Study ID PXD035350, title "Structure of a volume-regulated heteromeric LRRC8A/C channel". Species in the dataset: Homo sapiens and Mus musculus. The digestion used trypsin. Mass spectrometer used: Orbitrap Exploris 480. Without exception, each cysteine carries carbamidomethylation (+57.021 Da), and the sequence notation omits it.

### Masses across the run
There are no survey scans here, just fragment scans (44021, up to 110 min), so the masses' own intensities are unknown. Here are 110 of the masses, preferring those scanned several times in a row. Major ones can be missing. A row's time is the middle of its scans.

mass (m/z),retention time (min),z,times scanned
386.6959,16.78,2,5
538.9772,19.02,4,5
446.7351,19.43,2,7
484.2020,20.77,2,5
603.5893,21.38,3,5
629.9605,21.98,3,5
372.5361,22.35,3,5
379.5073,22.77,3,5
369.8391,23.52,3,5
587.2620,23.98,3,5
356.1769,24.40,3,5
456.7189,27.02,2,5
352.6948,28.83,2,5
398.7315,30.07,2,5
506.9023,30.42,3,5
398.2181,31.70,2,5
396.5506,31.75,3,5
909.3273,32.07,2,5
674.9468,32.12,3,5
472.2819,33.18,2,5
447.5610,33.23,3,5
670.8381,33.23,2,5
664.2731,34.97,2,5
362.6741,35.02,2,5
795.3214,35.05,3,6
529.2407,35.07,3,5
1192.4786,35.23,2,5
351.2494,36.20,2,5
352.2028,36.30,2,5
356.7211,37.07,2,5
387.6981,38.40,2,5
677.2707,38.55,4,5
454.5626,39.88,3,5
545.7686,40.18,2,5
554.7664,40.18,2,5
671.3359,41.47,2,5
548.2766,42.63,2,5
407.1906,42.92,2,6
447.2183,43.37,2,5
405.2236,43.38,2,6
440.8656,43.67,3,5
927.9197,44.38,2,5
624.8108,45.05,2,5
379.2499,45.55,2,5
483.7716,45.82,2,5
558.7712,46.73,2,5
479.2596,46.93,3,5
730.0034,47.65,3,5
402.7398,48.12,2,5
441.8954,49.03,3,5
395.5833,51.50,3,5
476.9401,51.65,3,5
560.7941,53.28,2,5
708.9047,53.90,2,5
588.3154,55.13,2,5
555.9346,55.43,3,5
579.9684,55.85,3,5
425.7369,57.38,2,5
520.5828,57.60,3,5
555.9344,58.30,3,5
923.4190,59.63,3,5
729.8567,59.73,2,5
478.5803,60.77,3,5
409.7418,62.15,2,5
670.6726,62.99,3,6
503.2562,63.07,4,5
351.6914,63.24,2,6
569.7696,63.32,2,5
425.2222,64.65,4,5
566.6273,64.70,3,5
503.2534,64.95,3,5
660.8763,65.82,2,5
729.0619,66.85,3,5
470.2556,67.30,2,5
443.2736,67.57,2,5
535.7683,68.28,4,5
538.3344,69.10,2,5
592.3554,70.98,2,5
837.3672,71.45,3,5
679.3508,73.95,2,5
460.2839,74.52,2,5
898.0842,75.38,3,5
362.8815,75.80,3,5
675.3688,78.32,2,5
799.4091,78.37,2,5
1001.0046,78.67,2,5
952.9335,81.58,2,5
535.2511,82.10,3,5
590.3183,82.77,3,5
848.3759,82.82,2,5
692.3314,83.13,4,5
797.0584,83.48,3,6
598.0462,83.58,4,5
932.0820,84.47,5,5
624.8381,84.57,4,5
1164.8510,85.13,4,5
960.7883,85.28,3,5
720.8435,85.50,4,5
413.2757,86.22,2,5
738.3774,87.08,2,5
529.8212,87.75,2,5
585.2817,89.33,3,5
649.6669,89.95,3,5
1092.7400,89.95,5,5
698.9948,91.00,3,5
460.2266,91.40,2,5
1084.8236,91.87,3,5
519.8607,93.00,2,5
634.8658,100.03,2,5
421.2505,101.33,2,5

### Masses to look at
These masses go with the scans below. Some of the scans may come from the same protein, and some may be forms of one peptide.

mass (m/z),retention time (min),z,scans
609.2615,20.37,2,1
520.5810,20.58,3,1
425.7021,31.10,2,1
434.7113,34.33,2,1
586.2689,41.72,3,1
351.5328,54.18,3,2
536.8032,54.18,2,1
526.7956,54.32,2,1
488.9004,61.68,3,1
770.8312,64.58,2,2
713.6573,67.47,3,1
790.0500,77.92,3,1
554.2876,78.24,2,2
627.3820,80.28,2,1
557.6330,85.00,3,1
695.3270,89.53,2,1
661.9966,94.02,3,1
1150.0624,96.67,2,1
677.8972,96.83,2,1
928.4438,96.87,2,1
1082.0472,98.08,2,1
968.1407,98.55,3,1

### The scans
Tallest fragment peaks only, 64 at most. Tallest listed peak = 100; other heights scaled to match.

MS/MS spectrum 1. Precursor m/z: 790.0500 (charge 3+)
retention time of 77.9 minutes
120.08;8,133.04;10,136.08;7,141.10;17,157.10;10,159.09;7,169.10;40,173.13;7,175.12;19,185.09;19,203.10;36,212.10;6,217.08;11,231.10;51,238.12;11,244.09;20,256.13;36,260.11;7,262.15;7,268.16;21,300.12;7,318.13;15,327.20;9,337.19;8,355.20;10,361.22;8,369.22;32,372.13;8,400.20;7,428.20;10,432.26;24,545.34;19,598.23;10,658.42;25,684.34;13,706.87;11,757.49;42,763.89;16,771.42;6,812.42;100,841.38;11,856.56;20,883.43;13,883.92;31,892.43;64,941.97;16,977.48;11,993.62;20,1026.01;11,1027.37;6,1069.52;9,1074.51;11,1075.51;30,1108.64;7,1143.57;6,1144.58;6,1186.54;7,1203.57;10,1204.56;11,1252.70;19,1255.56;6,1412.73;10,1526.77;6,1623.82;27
Best candidate: TESPAVCPNCGSDHVVLLAVSR (99%)
Protein: Serine/threonine-protein kinase 11-interacting protein (STK11IP, Q8N1F8)
Interpreted peaks:
133.04 imm C(cam)
141.10 internal-PA-CO
157.10 internal-SP-CO
169.10 internal-PA
175.12 y1
185.09 internal-SP
203.10 a2
212.10 internal-PN
217.08 internal-ES
231.10 b2
238.12 internal-SPA-H2O
256.13 internal-SPA
260.11 internal-VC
262.15 y2
268.16 internal-PAV
300.12 b3-H2O
318.13 b3
355.20 internal-SPAV
361.22 y3
372.13 internal-CPN
428.20 internal-PAVC
432.26 y4
545.34 y5
658.42 y6
684.34 y19^3+
706.87 y13^2+
757.49 y7
763.89 y14^2+
812.42 y15^2+
856.56 y8
883.43 y16-H2O^2+
883.92 y16-NH3^2+
892.43 y16^2+
941.97 y17^2+
977.48 y18^2+
993.62 y9
1026.01 y19^2+
1069.52 y20^2+
1108.64 y10
1252.70 y12
1412.73 y13
1526.77 y14
1623.82 y15

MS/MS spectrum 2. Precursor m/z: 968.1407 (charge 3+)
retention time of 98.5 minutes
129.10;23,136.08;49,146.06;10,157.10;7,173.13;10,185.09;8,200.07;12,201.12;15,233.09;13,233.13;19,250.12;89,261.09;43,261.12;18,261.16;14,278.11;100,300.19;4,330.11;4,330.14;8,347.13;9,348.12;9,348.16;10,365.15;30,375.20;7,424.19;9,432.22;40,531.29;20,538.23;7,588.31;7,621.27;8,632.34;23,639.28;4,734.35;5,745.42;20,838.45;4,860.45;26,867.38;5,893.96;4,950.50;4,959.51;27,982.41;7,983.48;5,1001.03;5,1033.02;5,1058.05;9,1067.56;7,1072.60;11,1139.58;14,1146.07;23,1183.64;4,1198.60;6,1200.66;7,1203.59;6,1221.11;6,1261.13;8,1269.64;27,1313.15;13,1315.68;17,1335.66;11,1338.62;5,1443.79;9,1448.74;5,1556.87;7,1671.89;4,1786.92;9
Best candidate: NYSPYYNTIDDLKDQIVDLTVGNNK (99%)
Protein: Keratin, type I cytoskeletal 9 (KRT9, P35527) (or a close relative), a common contaminant
Interpreted peaks:
129.10 y1-H2O
136.08 imm Y
157.10 internal-VG
185.09 internal-SP
233.13 internal-PY-CO
250.12 a2
261.09 b2-NH3
261.12 internal-PY
261.16 y2
278.11 b2
330.14 internal-YSP-H2O
347.13 b3-H2O
348.12 b3-NH3
348.16 internal-YSP
365.15 b3
375.20 y3
424.19 internal-PYY
432.22 y4
531.29 y5
538.23 internal-PYYN
632.34 y6
639.28 internal-PYYNT
745.42 y7
860.45 y8
893.96 y16^2+
950.50 y17^2+
959.51 y9
1001.03 y18^2+
1058.05 y19^2+
1072.60 y10
1139.58 y20^2+
1200.66 y11
1221.11 y21^2+
1261.13 y22-NH3^2+
1269.64 y22^2+
1313.15 y23^2+
1315.68 y12
1443.79 y13
1556.87 y14
1671.89 y15
1786.92 y16
Another precursor seems to contribute: SLVQANPEVAMDSIIHMTQHISPTQR/3 at m/z 968.49, with b2 201.12, b3 300.19, y5 588.31, y7 838.45, y9 1067.56, y10 1198.60, y11 1335.66, y12 1448.74

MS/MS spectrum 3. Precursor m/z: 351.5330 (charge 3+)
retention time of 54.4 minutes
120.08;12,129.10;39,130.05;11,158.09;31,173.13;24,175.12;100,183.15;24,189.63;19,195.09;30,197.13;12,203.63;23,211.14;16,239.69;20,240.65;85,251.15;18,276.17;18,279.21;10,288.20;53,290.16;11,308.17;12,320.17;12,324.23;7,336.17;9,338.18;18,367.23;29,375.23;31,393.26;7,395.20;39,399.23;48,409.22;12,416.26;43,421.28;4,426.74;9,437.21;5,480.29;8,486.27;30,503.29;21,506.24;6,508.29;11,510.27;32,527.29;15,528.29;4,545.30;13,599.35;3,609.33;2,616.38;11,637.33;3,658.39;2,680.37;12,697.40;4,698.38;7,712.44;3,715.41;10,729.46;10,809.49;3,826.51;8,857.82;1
Best candidate: SLHGLEQLR (99%)
Protein: Serine/threonine-protein kinase 11-interacting protein (STK11IP, Q8N1F8)
Interpreted peaks:
158.09 y1-NH3
173.13 a2
175.12 y1
195.09 internal-HG
251.15 internal-LH
288.20 y2
308.17 internal-LHG
320.17 b3-H2O
338.18 b3
395.20 b4
399.23 y3-NH3
416.26 y3
426.74 y7^2+
437.21 internal-HGLE
480.29 a5
508.29 b5
527.29 y4-H2O
545.30 y4
609.33 a6
637.33 b6
658.39 y5
697.40 y6-H2O
698.38 y6-NH3
715.41 y6

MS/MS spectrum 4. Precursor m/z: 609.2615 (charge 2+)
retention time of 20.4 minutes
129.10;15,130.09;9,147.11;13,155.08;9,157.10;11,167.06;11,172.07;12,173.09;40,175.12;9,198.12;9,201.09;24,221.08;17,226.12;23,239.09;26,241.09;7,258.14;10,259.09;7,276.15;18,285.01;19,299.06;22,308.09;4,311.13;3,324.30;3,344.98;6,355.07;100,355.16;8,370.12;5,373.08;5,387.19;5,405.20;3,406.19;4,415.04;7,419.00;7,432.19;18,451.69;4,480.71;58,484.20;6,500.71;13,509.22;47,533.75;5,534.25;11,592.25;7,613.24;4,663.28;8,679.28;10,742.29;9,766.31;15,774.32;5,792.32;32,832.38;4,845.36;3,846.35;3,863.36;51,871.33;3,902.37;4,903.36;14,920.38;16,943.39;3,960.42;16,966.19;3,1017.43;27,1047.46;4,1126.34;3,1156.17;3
Best candidate: AEPQEEEEEK (99%)
Protein: Serine/threonine-protein kinase 11-interacting protein (STK11IP, Q8N1F8)
Interpreted peaks:
129.10 y1-H2O
130.09 y1-NH3
147.11 y1
173.09 a2
201.09 b2
258.14 y2-H2O
276.15 y2
355.16 internal-EPQ
387.19 y3-H2O
405.20 y3
451.69 y7-H2O^2+
484.20 internal-EPQE
500.71 y8-NH3^2+
509.22 y8^2+
613.24 internal-PQEEE
663.28 y5
742.29 internal-PQEEEE
774.32 y6-H2O
792.32 y6
902.37 y7-H2O
903.36 y7-NH3
920.38 y7
1017.43 y8

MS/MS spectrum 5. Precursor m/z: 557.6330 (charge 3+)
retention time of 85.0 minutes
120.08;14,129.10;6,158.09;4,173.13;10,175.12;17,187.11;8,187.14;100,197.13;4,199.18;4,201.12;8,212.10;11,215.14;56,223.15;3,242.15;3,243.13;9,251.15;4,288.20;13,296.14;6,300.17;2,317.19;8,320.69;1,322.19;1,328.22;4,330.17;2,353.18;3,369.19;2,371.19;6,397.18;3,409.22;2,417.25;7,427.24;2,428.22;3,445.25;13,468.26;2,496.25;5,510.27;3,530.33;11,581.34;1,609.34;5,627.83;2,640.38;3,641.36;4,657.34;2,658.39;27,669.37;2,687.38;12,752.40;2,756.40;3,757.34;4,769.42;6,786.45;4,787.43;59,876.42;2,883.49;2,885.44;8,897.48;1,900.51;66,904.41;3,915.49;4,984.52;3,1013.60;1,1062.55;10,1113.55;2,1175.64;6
Best candidate: VTSAHLFEVELQAAR (99%)
Protein: Serine/threonine-protein kinase 11-interacting protein (STK11IP, Q8N1F8)
Interpreted peaks:
120.08 imm F
158.09 y1-NH3
173.13 a2
175.12 y1
201.12 b2
296.14 internal-SAH
300.17 y3-NH3
317.19 y3
322.19 internal-AHL
353.18 internal-ELQ-H2O
371.19 internal-ELQ
397.18 internal-TSAH
409.22 internal-SAHL
427.24 y4-H2O
428.22 y4-NH3
445.25 y4
468.26 a5
496.25 b5
581.34 a6
609.34 b6
669.37 y6-H2O
687.38 y6
756.40 b7
769.42 y7-NH3
885.44 b8
897.48 y8-H2O
915.49 y8
984.52 b9
1062.55 y9
1113.55 b10
1175.64 y10
Another precursor seems to contribute: TLIEQIELR/2 at m/z 557.83, with b2 215.14, y2 288.20, b3 328.22, y3 417.25, y4 530.33, y5 658.39, y6 787.43, y7 900.51, y8 1013.60

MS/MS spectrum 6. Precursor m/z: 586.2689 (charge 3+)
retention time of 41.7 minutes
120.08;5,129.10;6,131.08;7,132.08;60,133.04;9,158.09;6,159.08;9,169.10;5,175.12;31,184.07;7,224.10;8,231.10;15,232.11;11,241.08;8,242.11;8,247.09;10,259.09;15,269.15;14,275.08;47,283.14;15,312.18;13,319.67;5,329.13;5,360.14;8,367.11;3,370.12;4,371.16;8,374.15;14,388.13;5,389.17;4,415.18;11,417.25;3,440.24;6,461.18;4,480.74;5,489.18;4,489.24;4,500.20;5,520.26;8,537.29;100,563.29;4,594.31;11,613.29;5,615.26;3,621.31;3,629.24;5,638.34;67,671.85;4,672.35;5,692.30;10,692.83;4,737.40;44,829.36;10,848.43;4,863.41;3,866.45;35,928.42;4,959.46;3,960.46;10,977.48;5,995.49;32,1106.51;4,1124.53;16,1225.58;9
Best candidate: NCVSATEEEVTPQHR (99%)
Protein: Serine/threonine-protein kinase 11-interacting protein (STK11IP, Q8N1F8)
Interpreted peaks:
131.08 internal-SA-CO
133.04 imm C(cam)
158.09 y1-NH3
159.08 internal-SA
175.12 y1
231.10 internal-TE
241.08 internal-EE-H2O
247.09 a2
259.09 internal-EE
269.15 y4^2+
275.08 b2
312.18 y2
319.67 y5^2+
360.14 internal-TEE
370.12 internal-EEE-H2O
374.15 b3
388.13 internal-EEE
389.17 internal-SATE
440.24 y3
461.18 b4
489.18 internal-TEEE
489.24 y8-H2O^2+
520.26 y4-NH3
537.29 y4
613.29 y10^2+
615.26 b6-H2O
621.31 y5-NH3
638.34 y5
737.40 y6
848.43 y7-H2O
866.45 y7
977.48 y8-H2O
995.49 y8
1106.51 y9-H2O
1124.53 y9
1225.58 y10

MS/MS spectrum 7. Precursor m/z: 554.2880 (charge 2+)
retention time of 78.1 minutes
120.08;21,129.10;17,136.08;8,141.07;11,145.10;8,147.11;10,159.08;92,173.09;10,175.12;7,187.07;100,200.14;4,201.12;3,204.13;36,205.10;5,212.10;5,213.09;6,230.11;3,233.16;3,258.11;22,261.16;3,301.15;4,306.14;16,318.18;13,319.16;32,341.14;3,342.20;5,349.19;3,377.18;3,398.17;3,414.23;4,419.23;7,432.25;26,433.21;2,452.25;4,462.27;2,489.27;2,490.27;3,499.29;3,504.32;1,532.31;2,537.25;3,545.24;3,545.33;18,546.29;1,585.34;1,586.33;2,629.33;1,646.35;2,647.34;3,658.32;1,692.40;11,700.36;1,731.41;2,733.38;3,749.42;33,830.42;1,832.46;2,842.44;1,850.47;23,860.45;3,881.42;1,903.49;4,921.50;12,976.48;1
Best candidate: DAATGFLLDGK (99%)
Protein: Serine/threonine-protein kinase 11-interacting protein (STK11IP, Q8N1F8)
Interpreted peaks:
120.08 imm F
129.10 y1-H2O
145.10 internal-AT-CO
147.11 y1
159.08 a2
173.09 internal-AT
187.07 b2
204.13 y2
205.10 internal-GF
230.11 a3
233.16 internal-FL-CO
258.11 b3
261.16 internal-FL
301.15 y3-H2O
306.14 internal-TGF
318.18 internal-GFL
319.16 y3
341.14 b4-H2O
342.20 internal-LLD
377.18 internal-ATGF
398.17 b5-H2O
414.23 y4-H2O
419.23 internal-TGFL
432.25 y4
452.25 y9-H2O^2+
489.27 internal-FLLD
545.33 y5
658.32 b7-H2O
692.40 y6
731.41 y7-H2O
749.42 y7
832.46 y8-H2O
850.47 y8
903.49 y9-H2O
921.50 y9

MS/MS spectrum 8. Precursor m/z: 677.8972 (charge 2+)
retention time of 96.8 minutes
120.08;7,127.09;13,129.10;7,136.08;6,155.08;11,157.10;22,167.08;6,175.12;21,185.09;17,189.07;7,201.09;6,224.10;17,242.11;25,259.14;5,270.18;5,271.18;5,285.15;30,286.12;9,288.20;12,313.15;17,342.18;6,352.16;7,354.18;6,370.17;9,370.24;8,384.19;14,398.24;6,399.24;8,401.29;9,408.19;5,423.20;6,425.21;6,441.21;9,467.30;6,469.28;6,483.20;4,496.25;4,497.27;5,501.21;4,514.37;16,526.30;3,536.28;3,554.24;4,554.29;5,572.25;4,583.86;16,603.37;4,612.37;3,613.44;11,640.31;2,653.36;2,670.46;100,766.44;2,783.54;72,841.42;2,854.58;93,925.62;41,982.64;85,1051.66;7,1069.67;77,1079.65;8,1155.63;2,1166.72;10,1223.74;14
Best candidate: MGPSGAALGVLILR (99%)
Protein: Serine/threonine-protein kinase 11-interacting protein (STK11IP, Q8N1F8)
Interpreted peaks:
127.09 internal-GP-CO
129.10 internal-GV-CO
155.08 internal-GP
157.10 internal-GV
167.08 internal-PS-H2O
175.12 y1
185.09 internal-PS
189.07 b2
224.10 internal-GPS-H2O
242.11 internal-GPS
270.18 internal-LGV
271.18 y2-NH3
286.12 b3
288.20 y2
313.15 internal-PSGA
384.19 internal-PSGAA
401.29 y3
483.20 b6-H2O
497.27 internal-PSGAAL
501.21 b6
514.37 y4
554.24 b7-H2O
572.25 b7
583.86 y12^2+
603.37 y13-H2O^2+
612.37 y13^2+
613.44 y5
670.46 y6
783.54 y7
841.42 b10
854.58 y8
925.62 y9
982.64 y10
1051.66 y11-H2O
1069.67 y11
1166.72 y12
1223.74 y13

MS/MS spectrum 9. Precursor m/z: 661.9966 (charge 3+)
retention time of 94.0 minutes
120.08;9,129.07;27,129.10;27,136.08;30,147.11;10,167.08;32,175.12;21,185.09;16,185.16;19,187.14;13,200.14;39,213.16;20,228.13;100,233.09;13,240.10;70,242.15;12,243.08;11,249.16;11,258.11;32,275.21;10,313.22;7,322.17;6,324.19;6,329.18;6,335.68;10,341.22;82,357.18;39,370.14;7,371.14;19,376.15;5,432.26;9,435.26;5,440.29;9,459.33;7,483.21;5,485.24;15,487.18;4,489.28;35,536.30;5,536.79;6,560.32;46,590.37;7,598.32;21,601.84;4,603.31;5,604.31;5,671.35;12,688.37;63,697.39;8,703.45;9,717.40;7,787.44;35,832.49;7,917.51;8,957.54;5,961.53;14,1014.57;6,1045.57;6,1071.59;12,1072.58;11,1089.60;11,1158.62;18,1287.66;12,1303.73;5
Best candidate: EMQYETLQEELMALKK (98%)
Protein: Keratin, type I cytoskeletal 9 (KRT9, P35527) (or a close relative), a common contaminant
Interpreted peaks:
129.10 y1-H2O
136.08 imm Y
147.11 y1
233.09 a2
243.08 b2-H2O
275.21 y2
371.14 b3-H2O
459.33 y4
536.30 y9-H2O^2+
536.79 y9-NH3^2+
590.37 y5
601.84 y10^2+
703.45 y6
832.49 y7
961.53 y8
1071.59 y9-H2O
1072.58 y9-NH3
1089.60 y9
1303.73 y11

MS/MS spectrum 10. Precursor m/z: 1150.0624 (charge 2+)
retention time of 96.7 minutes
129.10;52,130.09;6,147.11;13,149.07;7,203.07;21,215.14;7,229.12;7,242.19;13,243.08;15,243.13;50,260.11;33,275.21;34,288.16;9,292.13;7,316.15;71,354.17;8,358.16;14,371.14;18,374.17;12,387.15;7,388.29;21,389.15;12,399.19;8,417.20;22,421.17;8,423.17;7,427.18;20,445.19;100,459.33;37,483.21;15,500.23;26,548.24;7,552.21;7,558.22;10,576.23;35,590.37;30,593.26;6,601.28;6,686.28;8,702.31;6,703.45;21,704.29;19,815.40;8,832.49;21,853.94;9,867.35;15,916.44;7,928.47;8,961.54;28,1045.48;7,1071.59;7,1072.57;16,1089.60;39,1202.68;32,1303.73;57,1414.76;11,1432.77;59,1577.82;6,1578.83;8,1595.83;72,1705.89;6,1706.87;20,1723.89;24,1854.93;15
Against scan 9, the neutral mass is about 315.14 Da heavier. Recurring here: scan 9's y2, y4, y5, y6, y7, y8, y9 and y11.
Best candidate: SDLEMQYETLQEELMALKK (99%)
Protein: Keratin, type I cytoskeletal 9 (KRT9, P35527) (or a close relative), a common contaminant
Interpreted peaks:
129.10 y1-H2O
130.09 y1-NH3
147.11 y1
203.07 b2
215.14 internal-TL
229.12 internal-DL
242.19 internal-LK
243.13 internal-LE
260.11 internal-MQ
275.21 y2
288.16 a3
292.13 internal-QY
316.15 b3
358.16 internal-DLE
371.14 internal-EMQ-H2O
374.17 internal-LEM
387.15 internal-QEE
388.29 y3
389.15 internal-EMQ
417.20 a4
421.17 internal-QYE
423.17 internal-MQY
427.18 b4-H2O
445.19 b4
459.33 y4
500.23 internal-LQEE
548.24 a5
552.21 internal-EMQY
558.22 b5-H2O
576.23 b5
590.37 y5
686.28 b6-H2O
703.45 y6
704.29 b6
832.49 y7
853.94 y14-NH3^2+
867.35 b7
961.54 y8
1071.59 y9-H2O
1072.57 y9-NH3
1089.60 y9
1202.68 y10
1303.73 y11
1414.76 y12-H2O
1432.77 y12
1577.82 y13-H2O
1578.83 y13-H2O isotope
1595.83 y13
1705.89 y14-H2O
1706.87 y14-NH3
1723.89 y14
1854.93 y15

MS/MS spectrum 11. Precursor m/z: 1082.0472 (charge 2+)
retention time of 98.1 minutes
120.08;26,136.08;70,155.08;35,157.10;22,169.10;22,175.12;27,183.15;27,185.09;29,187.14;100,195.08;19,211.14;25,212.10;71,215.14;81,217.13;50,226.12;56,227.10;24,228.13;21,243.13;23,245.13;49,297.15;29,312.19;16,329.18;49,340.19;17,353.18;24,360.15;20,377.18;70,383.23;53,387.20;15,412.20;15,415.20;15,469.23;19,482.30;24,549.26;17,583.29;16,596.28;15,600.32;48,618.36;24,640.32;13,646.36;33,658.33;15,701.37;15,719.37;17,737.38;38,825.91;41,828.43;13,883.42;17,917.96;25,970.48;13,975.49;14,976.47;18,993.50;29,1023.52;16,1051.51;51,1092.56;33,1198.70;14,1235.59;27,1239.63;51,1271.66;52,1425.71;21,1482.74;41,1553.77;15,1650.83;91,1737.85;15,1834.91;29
Best candidate: TLNPSPAGWFVQQHPELEL (99%)
Protein: Serine/threonine-protein kinase 11-interacting protein (STK11IP, Q8N1F8)
Interpreted peaks:
120.08 imm F
187.14 a2
215.14 b2
226.12 internal-PAG
243.13 y2-H2O
329.18 b3
340.19 internal-PEL
353.18 internal-PSPA
412.20 internal-PAGW
469.23 internal-PELE
596.28 internal-PSPAGW
600.32 y5
658.33 internal-PAGWFV
719.37 y6-H2O
737.38 y6
825.91 y14^2+
917.96 y16^2+
975.49 y8-H2O
976.47 y8-NH3
993.50 y8
1092.56 y9
1239.63 y10
1425.71 y11
1482.74 y12
1553.77 y13
1650.83 y14
1737.85 y15
1834.91 y16

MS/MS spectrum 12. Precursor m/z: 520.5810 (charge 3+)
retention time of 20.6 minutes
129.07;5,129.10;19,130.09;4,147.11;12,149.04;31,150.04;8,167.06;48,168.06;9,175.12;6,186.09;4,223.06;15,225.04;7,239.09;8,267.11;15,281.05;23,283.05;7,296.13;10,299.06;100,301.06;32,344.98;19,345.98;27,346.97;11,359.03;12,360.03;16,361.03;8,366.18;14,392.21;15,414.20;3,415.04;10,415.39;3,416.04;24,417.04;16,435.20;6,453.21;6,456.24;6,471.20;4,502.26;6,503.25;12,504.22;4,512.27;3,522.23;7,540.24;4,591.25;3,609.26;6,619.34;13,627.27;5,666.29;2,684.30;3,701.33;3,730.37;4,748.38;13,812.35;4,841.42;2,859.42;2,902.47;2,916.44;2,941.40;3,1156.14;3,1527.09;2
Best candidate: HEVSSSGQEVQSSAK (99%)
Protein: Keratin, type I cytoskeletal 9 (KRT9, P35527) (or a close relative), a common contaminant
Interpreted peaks:
129.10 y1-H2O
130.09 y1-NH3
147.11 y1
267.11 b2
366.18 b3
392.21 y4
435.20 b4-H2O
453.21 b4
471.20 b9^2+
502.26 y5-H2O
503.25 y5-NH3
522.23 b5-H2O
540.24 b5
609.26 b6-H2O
619.34 y6
627.27 b6
666.29 b7-H2O
684.30 b7
730.37 y7-H2O
748.38 y7
812.35 b8
859.42 y8-NH3
916.44 y9-NH3
941.40 b9

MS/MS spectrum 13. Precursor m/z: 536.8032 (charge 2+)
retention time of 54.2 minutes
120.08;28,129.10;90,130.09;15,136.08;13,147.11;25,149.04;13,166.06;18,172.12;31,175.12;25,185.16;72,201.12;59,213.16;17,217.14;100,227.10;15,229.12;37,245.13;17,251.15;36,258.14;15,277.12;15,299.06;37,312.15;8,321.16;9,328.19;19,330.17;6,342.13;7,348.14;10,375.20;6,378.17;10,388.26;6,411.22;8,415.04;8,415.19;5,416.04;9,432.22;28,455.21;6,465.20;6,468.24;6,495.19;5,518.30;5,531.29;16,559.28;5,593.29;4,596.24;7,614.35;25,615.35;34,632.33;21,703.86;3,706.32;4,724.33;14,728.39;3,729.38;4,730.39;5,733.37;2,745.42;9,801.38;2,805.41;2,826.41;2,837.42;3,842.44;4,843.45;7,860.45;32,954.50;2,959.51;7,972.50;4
Against scan 2, the neutral mass is about 1829.81 Da lighter. Shared peaks include scan 2's y3, y4, y5, y6, y7, y8 and y9.
Best candidate: IVDLTVGNNK (99%)
Protein: Keratin, type I cytoskeletal 9 (KRT9, P35527) (or a close relative), a common contaminant
Interpreted peaks:
129.10 y1-H2O
130.09 y1-NH3
147.11 y1
185.16 a2
213.16 b2
258.14 internal-TVG
312.15 internal-DLT-H2O
328.19 b3
330.17 internal-DLT
375.20 y3
415.19 y4-NH3
432.22 y4
531.29 y5
632.33 y6
728.39 y7-NH3
745.42 y7
842.44 y8-H2O
860.45 y8
959.51 y9

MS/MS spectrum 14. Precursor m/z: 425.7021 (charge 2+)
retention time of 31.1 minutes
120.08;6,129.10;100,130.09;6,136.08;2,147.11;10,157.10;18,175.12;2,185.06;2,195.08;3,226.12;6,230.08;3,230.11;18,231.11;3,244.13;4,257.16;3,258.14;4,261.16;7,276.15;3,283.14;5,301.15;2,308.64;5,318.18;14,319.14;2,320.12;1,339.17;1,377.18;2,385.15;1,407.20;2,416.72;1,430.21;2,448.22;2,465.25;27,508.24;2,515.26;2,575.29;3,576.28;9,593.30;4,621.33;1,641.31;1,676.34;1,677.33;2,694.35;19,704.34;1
Best candidate: DNLTMEK (85%); something else (15%)
Protein: Keratin, type I cytoskeletal 9 (KRT9, P35527) (or a close relative), a common contaminant
Interpreted peaks:
129.10 y1-H2O
130.09 y1-NH3
147.11 y1
230.08 b2
258.14 y2-H2O
276.15 y2
407.20 y3
508.24 y4
621.33 y5

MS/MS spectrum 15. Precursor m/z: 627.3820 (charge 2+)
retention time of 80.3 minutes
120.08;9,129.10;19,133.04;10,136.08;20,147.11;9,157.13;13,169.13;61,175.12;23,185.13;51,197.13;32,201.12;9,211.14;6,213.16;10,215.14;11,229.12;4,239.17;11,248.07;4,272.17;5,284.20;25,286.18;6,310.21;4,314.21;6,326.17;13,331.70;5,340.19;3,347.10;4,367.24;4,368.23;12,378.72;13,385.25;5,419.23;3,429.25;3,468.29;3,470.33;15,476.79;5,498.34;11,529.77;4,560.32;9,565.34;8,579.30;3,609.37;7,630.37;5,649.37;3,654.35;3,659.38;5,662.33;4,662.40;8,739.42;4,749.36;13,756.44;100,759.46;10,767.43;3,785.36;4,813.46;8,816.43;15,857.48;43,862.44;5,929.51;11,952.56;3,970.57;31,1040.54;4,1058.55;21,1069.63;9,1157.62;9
Best candidate: LAVLTPVTNVAR (99%)
Protein: Serine/threonine-protein kinase 11-interacting protein (STK11IP, Q8N1F8)
Interpreted peaks:
157.13 a2
169.13 internal-PV-CO
175.12 y1
185.13 b2
197.13 internal-PV
201.12 internal-VT
213.16 internal-VL
215.14 internal-LT
284.20 b3
314.21 internal-VLT
378.72 y7^2+
429.25 y8^2+
476.79 y9-H2O^2+
560.32 y5
659.38 y6
756.44 y7
857.48 y8
952.56 y9-H2O
970.57 y9
1069.63 y10

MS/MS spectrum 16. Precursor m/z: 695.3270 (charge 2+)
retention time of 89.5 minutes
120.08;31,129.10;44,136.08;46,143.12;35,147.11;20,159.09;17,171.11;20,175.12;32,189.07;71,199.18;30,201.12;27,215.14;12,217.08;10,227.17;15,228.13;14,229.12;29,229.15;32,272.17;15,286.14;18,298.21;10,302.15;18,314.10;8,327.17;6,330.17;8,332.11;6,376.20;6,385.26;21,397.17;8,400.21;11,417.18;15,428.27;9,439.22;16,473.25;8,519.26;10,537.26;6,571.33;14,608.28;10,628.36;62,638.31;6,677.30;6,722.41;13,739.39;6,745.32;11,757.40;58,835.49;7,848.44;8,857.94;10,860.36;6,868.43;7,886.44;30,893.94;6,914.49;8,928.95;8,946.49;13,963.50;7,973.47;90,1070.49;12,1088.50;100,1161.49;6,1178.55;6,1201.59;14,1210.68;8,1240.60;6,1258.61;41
Best candidate: MGLDSEEGWRPL (99%)
Protein: Serine/threonine-protein kinase 11-interacting protein (STK11IP, Q8N1F8)
Interpreted peaks:
143.12 internal-GL-CO
159.09 imm W
171.11 internal-GL
189.07 b2
201.12 internal-LD-CO
217.08 internal-SE
229.12 internal-LD
229.15 y2
286.14 internal-GLD
302.15 b3
314.10 internal-DSE-H2O
332.11 internal-DSE
385.26 y3
400.21 internal-GWR
417.18 b4
571.33 y4
628.36 y5
739.39 y6-H2O
757.40 y6
868.43 y7-H2O
886.44 y7
973.47 y8
1070.49 y9-H2O
1088.50 y9
1161.49 b10
1201.59 y10
1240.60 y11-H2O
1258.61 y11

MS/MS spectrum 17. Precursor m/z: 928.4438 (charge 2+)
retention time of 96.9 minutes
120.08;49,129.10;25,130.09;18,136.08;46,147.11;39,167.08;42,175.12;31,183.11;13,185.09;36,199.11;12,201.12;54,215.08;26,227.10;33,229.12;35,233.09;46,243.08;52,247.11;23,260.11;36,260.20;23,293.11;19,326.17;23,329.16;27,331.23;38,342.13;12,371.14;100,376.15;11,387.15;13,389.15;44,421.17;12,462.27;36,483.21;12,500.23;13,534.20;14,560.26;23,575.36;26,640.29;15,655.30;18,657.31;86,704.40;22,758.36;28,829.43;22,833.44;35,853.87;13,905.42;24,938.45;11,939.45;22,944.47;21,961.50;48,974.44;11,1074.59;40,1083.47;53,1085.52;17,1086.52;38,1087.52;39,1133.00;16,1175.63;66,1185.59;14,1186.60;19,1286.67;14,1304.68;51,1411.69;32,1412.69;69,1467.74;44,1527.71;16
Against scan 9, the neutral mass is about 128.09 Da lighter. Shared peaks include scan 9's y1. Moved by the same mass: that scan's y4 to 331.23 (y3 here), y5 to 462.27 (y4 here), y6 to 575.36 (y5 here), y7 to 704.40 (y6 here), y8 to 833.44 (y7 here).
Best candidate: EMQYETLQEELMALK (99%)
Protein: Keratin, type I cytoskeletal 9 (KRT9, P35527) (or a close relative), a common contaminant
Interpreted peaks:
129.10 y1-H2O
130.09 y1-NH3
136.08 imm Y
147.11 y1
233.09 a2
243.08 b2-H2O
260.11 internal-MQ
260.20 y2
293.11 internal-YE
331.23 y3
371.14 b3-H2O
387.15 internal-QEE
389.15 b3
421.17 internal-QYE
462.27 y4
500.23 internal-LQEE
534.20 b4-H2O
575.36 y5
704.40 y6
833.44 y7
944.47 y8-NH3
961.50 y8
1074.59 y9
1175.63 y10
1286.67 y11-H2O
1304.68 y11
1467.74 y12

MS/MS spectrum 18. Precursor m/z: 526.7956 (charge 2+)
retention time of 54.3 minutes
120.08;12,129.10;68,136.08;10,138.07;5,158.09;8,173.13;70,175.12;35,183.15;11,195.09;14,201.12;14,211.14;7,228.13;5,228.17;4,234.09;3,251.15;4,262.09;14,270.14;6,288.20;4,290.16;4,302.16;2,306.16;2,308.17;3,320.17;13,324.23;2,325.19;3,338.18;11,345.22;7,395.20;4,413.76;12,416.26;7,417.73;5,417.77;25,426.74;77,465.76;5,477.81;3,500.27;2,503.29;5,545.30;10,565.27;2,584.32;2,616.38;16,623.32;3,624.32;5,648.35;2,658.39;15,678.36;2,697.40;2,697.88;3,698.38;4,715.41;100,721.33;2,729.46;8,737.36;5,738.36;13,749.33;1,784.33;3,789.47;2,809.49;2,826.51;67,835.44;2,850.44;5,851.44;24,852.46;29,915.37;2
The same neutral mass as scan 3, at another charge and at about the same time. The peaks in common include that scan's b4, y1, y2, y3, y4, y5, y6 and y7^2+.
Best candidate: SLHGLEQLR (99%)
Protein: Serine/threonine-protein kinase 11-interacting protein (STK11IP, Q8N1F8)
Interpreted peaks:
158.09 y1-NH3
173.13 a2
175.12 y1
195.09 internal-HG
201.12 b2
251.15 internal-LH
288.20 y2
308.17 internal-LHG
320.17 b3-H2O
338.18 b3
395.20 b4
416.26 y3
417.73 y7-H2O^2+
426.74 y7^2+
545.30 y4
658.39 y5
697.40 y6-H2O
698.38 y6-NH3
715.41 y6
835.44 y7-NH3
852.46 y7
Another precursor seems to contribute: TVINYDVAR/2 at m/z 525.78, with y3 345.22, y5 623.32, y6 737.36, y7 850.44

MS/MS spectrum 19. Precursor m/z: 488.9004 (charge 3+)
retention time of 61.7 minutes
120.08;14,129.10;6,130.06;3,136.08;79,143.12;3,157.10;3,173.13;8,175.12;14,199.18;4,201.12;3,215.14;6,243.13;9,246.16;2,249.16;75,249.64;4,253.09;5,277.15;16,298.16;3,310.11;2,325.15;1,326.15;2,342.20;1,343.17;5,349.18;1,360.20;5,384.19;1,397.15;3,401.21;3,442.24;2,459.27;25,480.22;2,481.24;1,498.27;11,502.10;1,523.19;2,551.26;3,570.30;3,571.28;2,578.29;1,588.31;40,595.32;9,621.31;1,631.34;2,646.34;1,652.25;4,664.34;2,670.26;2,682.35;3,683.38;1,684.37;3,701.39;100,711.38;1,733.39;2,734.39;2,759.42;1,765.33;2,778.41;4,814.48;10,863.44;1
Best candidate: DHGSWSLSPPPER (90%)
Protein: Serine/threonine-protein kinase 11-interacting protein (STK11IP, Q8N1F8)
Interpreted peaks:
175.12 y1
249.64 y4^2+
253.09 b2
298.16 y5^2+
310.11 b3
384.19 y3-NH3
397.15 b4
401.21 y3
481.24 y4-NH3
498.27 y4
578.29 y10^2+
595.32 y5
652.25 b6-H2O
664.34 y6-H2O
670.26 b6
682.35 y6
765.33 b7-H2O
778.41 y7-NH3

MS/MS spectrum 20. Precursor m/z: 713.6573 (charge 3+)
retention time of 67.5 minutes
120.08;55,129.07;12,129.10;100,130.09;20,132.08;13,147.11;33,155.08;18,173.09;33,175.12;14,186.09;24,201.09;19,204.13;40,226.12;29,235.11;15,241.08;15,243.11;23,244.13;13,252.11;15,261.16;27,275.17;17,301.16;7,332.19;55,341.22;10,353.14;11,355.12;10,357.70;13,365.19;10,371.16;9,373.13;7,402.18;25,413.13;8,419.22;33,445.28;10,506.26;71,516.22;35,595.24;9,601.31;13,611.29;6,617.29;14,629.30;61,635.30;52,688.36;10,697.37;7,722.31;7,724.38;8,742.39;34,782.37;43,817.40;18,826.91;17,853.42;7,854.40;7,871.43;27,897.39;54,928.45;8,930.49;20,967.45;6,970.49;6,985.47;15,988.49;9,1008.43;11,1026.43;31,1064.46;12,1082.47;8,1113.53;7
Best candidate: TYHNLLEGGQEDFESSGAGK (99%)
Protein: Keratin, type I cytoskeletal 9 (KRT9, P35527) (or a close relative), a common contaminant
Interpreted peaks:
120.08 imm F
129.07 internal-GA
129.10 y1-H2O
130.09 y1-NH3
147.11 y1
186.09 internal-GQ
204.13 y2
243.11 internal-GGQ
252.11 internal-HN
275.17 y3
332.19 y4
341.22 internal-NLL
355.12 internal-QED-H2O
365.19 internal-HNL
373.13 internal-QED
402.18 b3
419.22 y5
506.26 y6
516.22 b4
601.31 a5
611.29 b5-H2O
617.29 y7-H2O
629.30 b5
635.30 y7
724.38 b6-H2O
742.39 b6
782.37 y8
853.42 b7-H2O
854.40 b7-NH3
871.43 b7
897.39 y9
928.45 b8
967.45 b9-H2O
985.47 b9
1008.43 y10-H2O
1026.43 y10
1113.53 b10

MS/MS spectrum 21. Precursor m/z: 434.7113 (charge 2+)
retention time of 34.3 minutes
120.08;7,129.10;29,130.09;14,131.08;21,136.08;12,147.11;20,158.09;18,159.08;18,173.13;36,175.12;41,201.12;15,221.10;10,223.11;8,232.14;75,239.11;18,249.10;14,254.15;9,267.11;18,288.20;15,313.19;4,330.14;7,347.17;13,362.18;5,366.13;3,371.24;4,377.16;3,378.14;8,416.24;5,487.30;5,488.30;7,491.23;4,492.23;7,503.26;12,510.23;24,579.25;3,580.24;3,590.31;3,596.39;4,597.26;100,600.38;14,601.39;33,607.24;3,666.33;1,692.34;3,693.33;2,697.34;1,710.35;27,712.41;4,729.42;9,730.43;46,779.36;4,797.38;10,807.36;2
Best candidate: TGLSDYGR (75%); TGLSYDGR (20%)
Protein: Adhesion G protein-coupled receptor A3 (ADGRA3, Q8IWK6), if the peptide is right
Interpreted peaks (top candidate):
131.08 a2
136.08 imm Y
158.09 y1-NH3
159.08 b2
173.13 internal-LS-CO
175.12 y1
201.12 internal-LS
232.14 y2
254.15 b3-H2O
347.17 y6-NH3^2+
366.13 internal-SDY
510.23 y4
579.25 y5-H2O
580.24 y5-NH3
597.26 y5
692.34 y6-H2O
693.33 y6-NH3
710.35 y6

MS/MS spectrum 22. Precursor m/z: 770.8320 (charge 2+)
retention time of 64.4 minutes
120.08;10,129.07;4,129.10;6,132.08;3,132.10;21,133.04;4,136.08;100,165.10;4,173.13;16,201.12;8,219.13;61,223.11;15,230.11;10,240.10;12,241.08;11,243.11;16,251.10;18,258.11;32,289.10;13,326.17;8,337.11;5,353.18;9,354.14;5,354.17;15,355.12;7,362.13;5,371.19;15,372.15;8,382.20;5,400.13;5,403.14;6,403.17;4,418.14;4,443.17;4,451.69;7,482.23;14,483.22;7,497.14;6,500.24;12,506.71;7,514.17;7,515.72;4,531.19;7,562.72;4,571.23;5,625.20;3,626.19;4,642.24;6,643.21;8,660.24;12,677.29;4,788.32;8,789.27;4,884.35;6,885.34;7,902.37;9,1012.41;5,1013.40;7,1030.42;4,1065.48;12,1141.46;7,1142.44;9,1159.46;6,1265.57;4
Best candidate: QEIECQNQEYSL (99%)
Protein: Keratin, type I cytoskeletal 9 (KRT9, P35527) (or a close relative), a common contaminant
Interpreted peaks:
132.10 y1
133.04 imm C(cam)
136.08 imm Y
201.12 y2-H2O
219.13 y2
223.11 internal-YS-CO
230.11 a2
240.10 b2-H2O
241.08 b2-NH3
243.11 internal-QN
251.10 internal-YS
258.11 b2
289.10 internal-CQ
353.18 b3-H2O
354.14 internal-NQE-H2O
354.17 b3-NH3
371.19 b3
372.15 internal-NQE
382.20 y3
400.13 internal-ECQ-H2O
418.14 internal-ECQ
482.23 b4-H2O
500.24 b4
531.19 internal-CQNQ
788.32 b6
884.35 b7-H2O
885.34 b7-NH3
902.37 b7
1012.41 b8-H2O
1013.40 b8-NH3
1030.42 b8
1141.46 b9-H2O
1142.44 b9-NH3
1159.46 b9

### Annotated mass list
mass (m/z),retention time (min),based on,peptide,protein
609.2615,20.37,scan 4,AEPQEEEEEK,STK11IP
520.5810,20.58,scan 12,HEVSSSGQEVQSSAK,"KRT9 (or a close relative), a contaminant"
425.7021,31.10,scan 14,DNLTMEK,"KRT9 (or a close relative), a contaminant"
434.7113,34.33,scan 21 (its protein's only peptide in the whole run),TGLSDYGR (uncertain),"ADGRA3, if the peptide is right (rests on one peptide)"
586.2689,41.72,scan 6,NCVSATEEEVTPQHR,STK11IP
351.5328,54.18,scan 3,SLHGLEQLR,STK11IP
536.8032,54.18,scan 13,IVDLTVGNNK,"KRT9 (or a close relative), a contaminant"
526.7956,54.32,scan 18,SLHGLEQLR,STK11IP
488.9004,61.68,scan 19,DHGSWSLSPPPER,STK11IP
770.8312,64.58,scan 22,QEIECQNQEYSL,"KRT9 (or a close relative), a contaminant"
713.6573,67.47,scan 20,TYHNLLEGGQEDFESSGAGK,"KRT9 (or a close relative), a contaminant"
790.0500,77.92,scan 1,TESPAVCPNCGSDHVVLLAVSR,STK11IP
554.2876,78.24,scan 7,DAATGFLLDGK,STK11IP
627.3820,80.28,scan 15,LAVLTPVTNVAR,STK11IP
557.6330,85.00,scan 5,VTSAHLFEVELQAAR,STK11IP
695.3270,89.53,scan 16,MGLDSEEGWRPL,STK11IP
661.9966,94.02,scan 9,EMQYETLQEELMALKK,"KRT9 (or a close relative), a contaminant"
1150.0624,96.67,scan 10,SDLEMQYETLQEELMALKK,"KRT9 (or a close relative), a contaminant"
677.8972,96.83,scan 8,MGPSGAALGVLILR,STK11IP
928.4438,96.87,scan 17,EMQYETLQEELMALK,"KRT9 (or a close relative), a contaminant"
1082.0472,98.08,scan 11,TLNPSPAGWFVQQHPELEL,STK11IP
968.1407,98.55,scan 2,NYSPYYNTIDDLKDQIVDLTVGNNK,"KRT9 (or a close relative), a contaminant"

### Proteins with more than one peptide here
- Scans 1, 3, 4, 5, 6, 7, 8, 11, 15, 16, 18 and 19: 11 peptides of Serine/threonine-protein kinase 11-interacting protein (STK11IP, Q8N1F8). These scans cover residues 227-240, 246-254, 311-321, 400-418, 492-501, 561-575, 645-656, 686-697, 701-722, 770-782 and 917-931 of its 1088 residues.
- Scans 2, 9, 10, 12, 13, 14, 17, 20 and 22: 9 peptides of Keratin, type I cytoskeletal 9 (KRT9, P35527), a common contaminant. These scans cover residues 200-224, 265-290, 354-368, 428-439 and 453-472 of its 623 residues.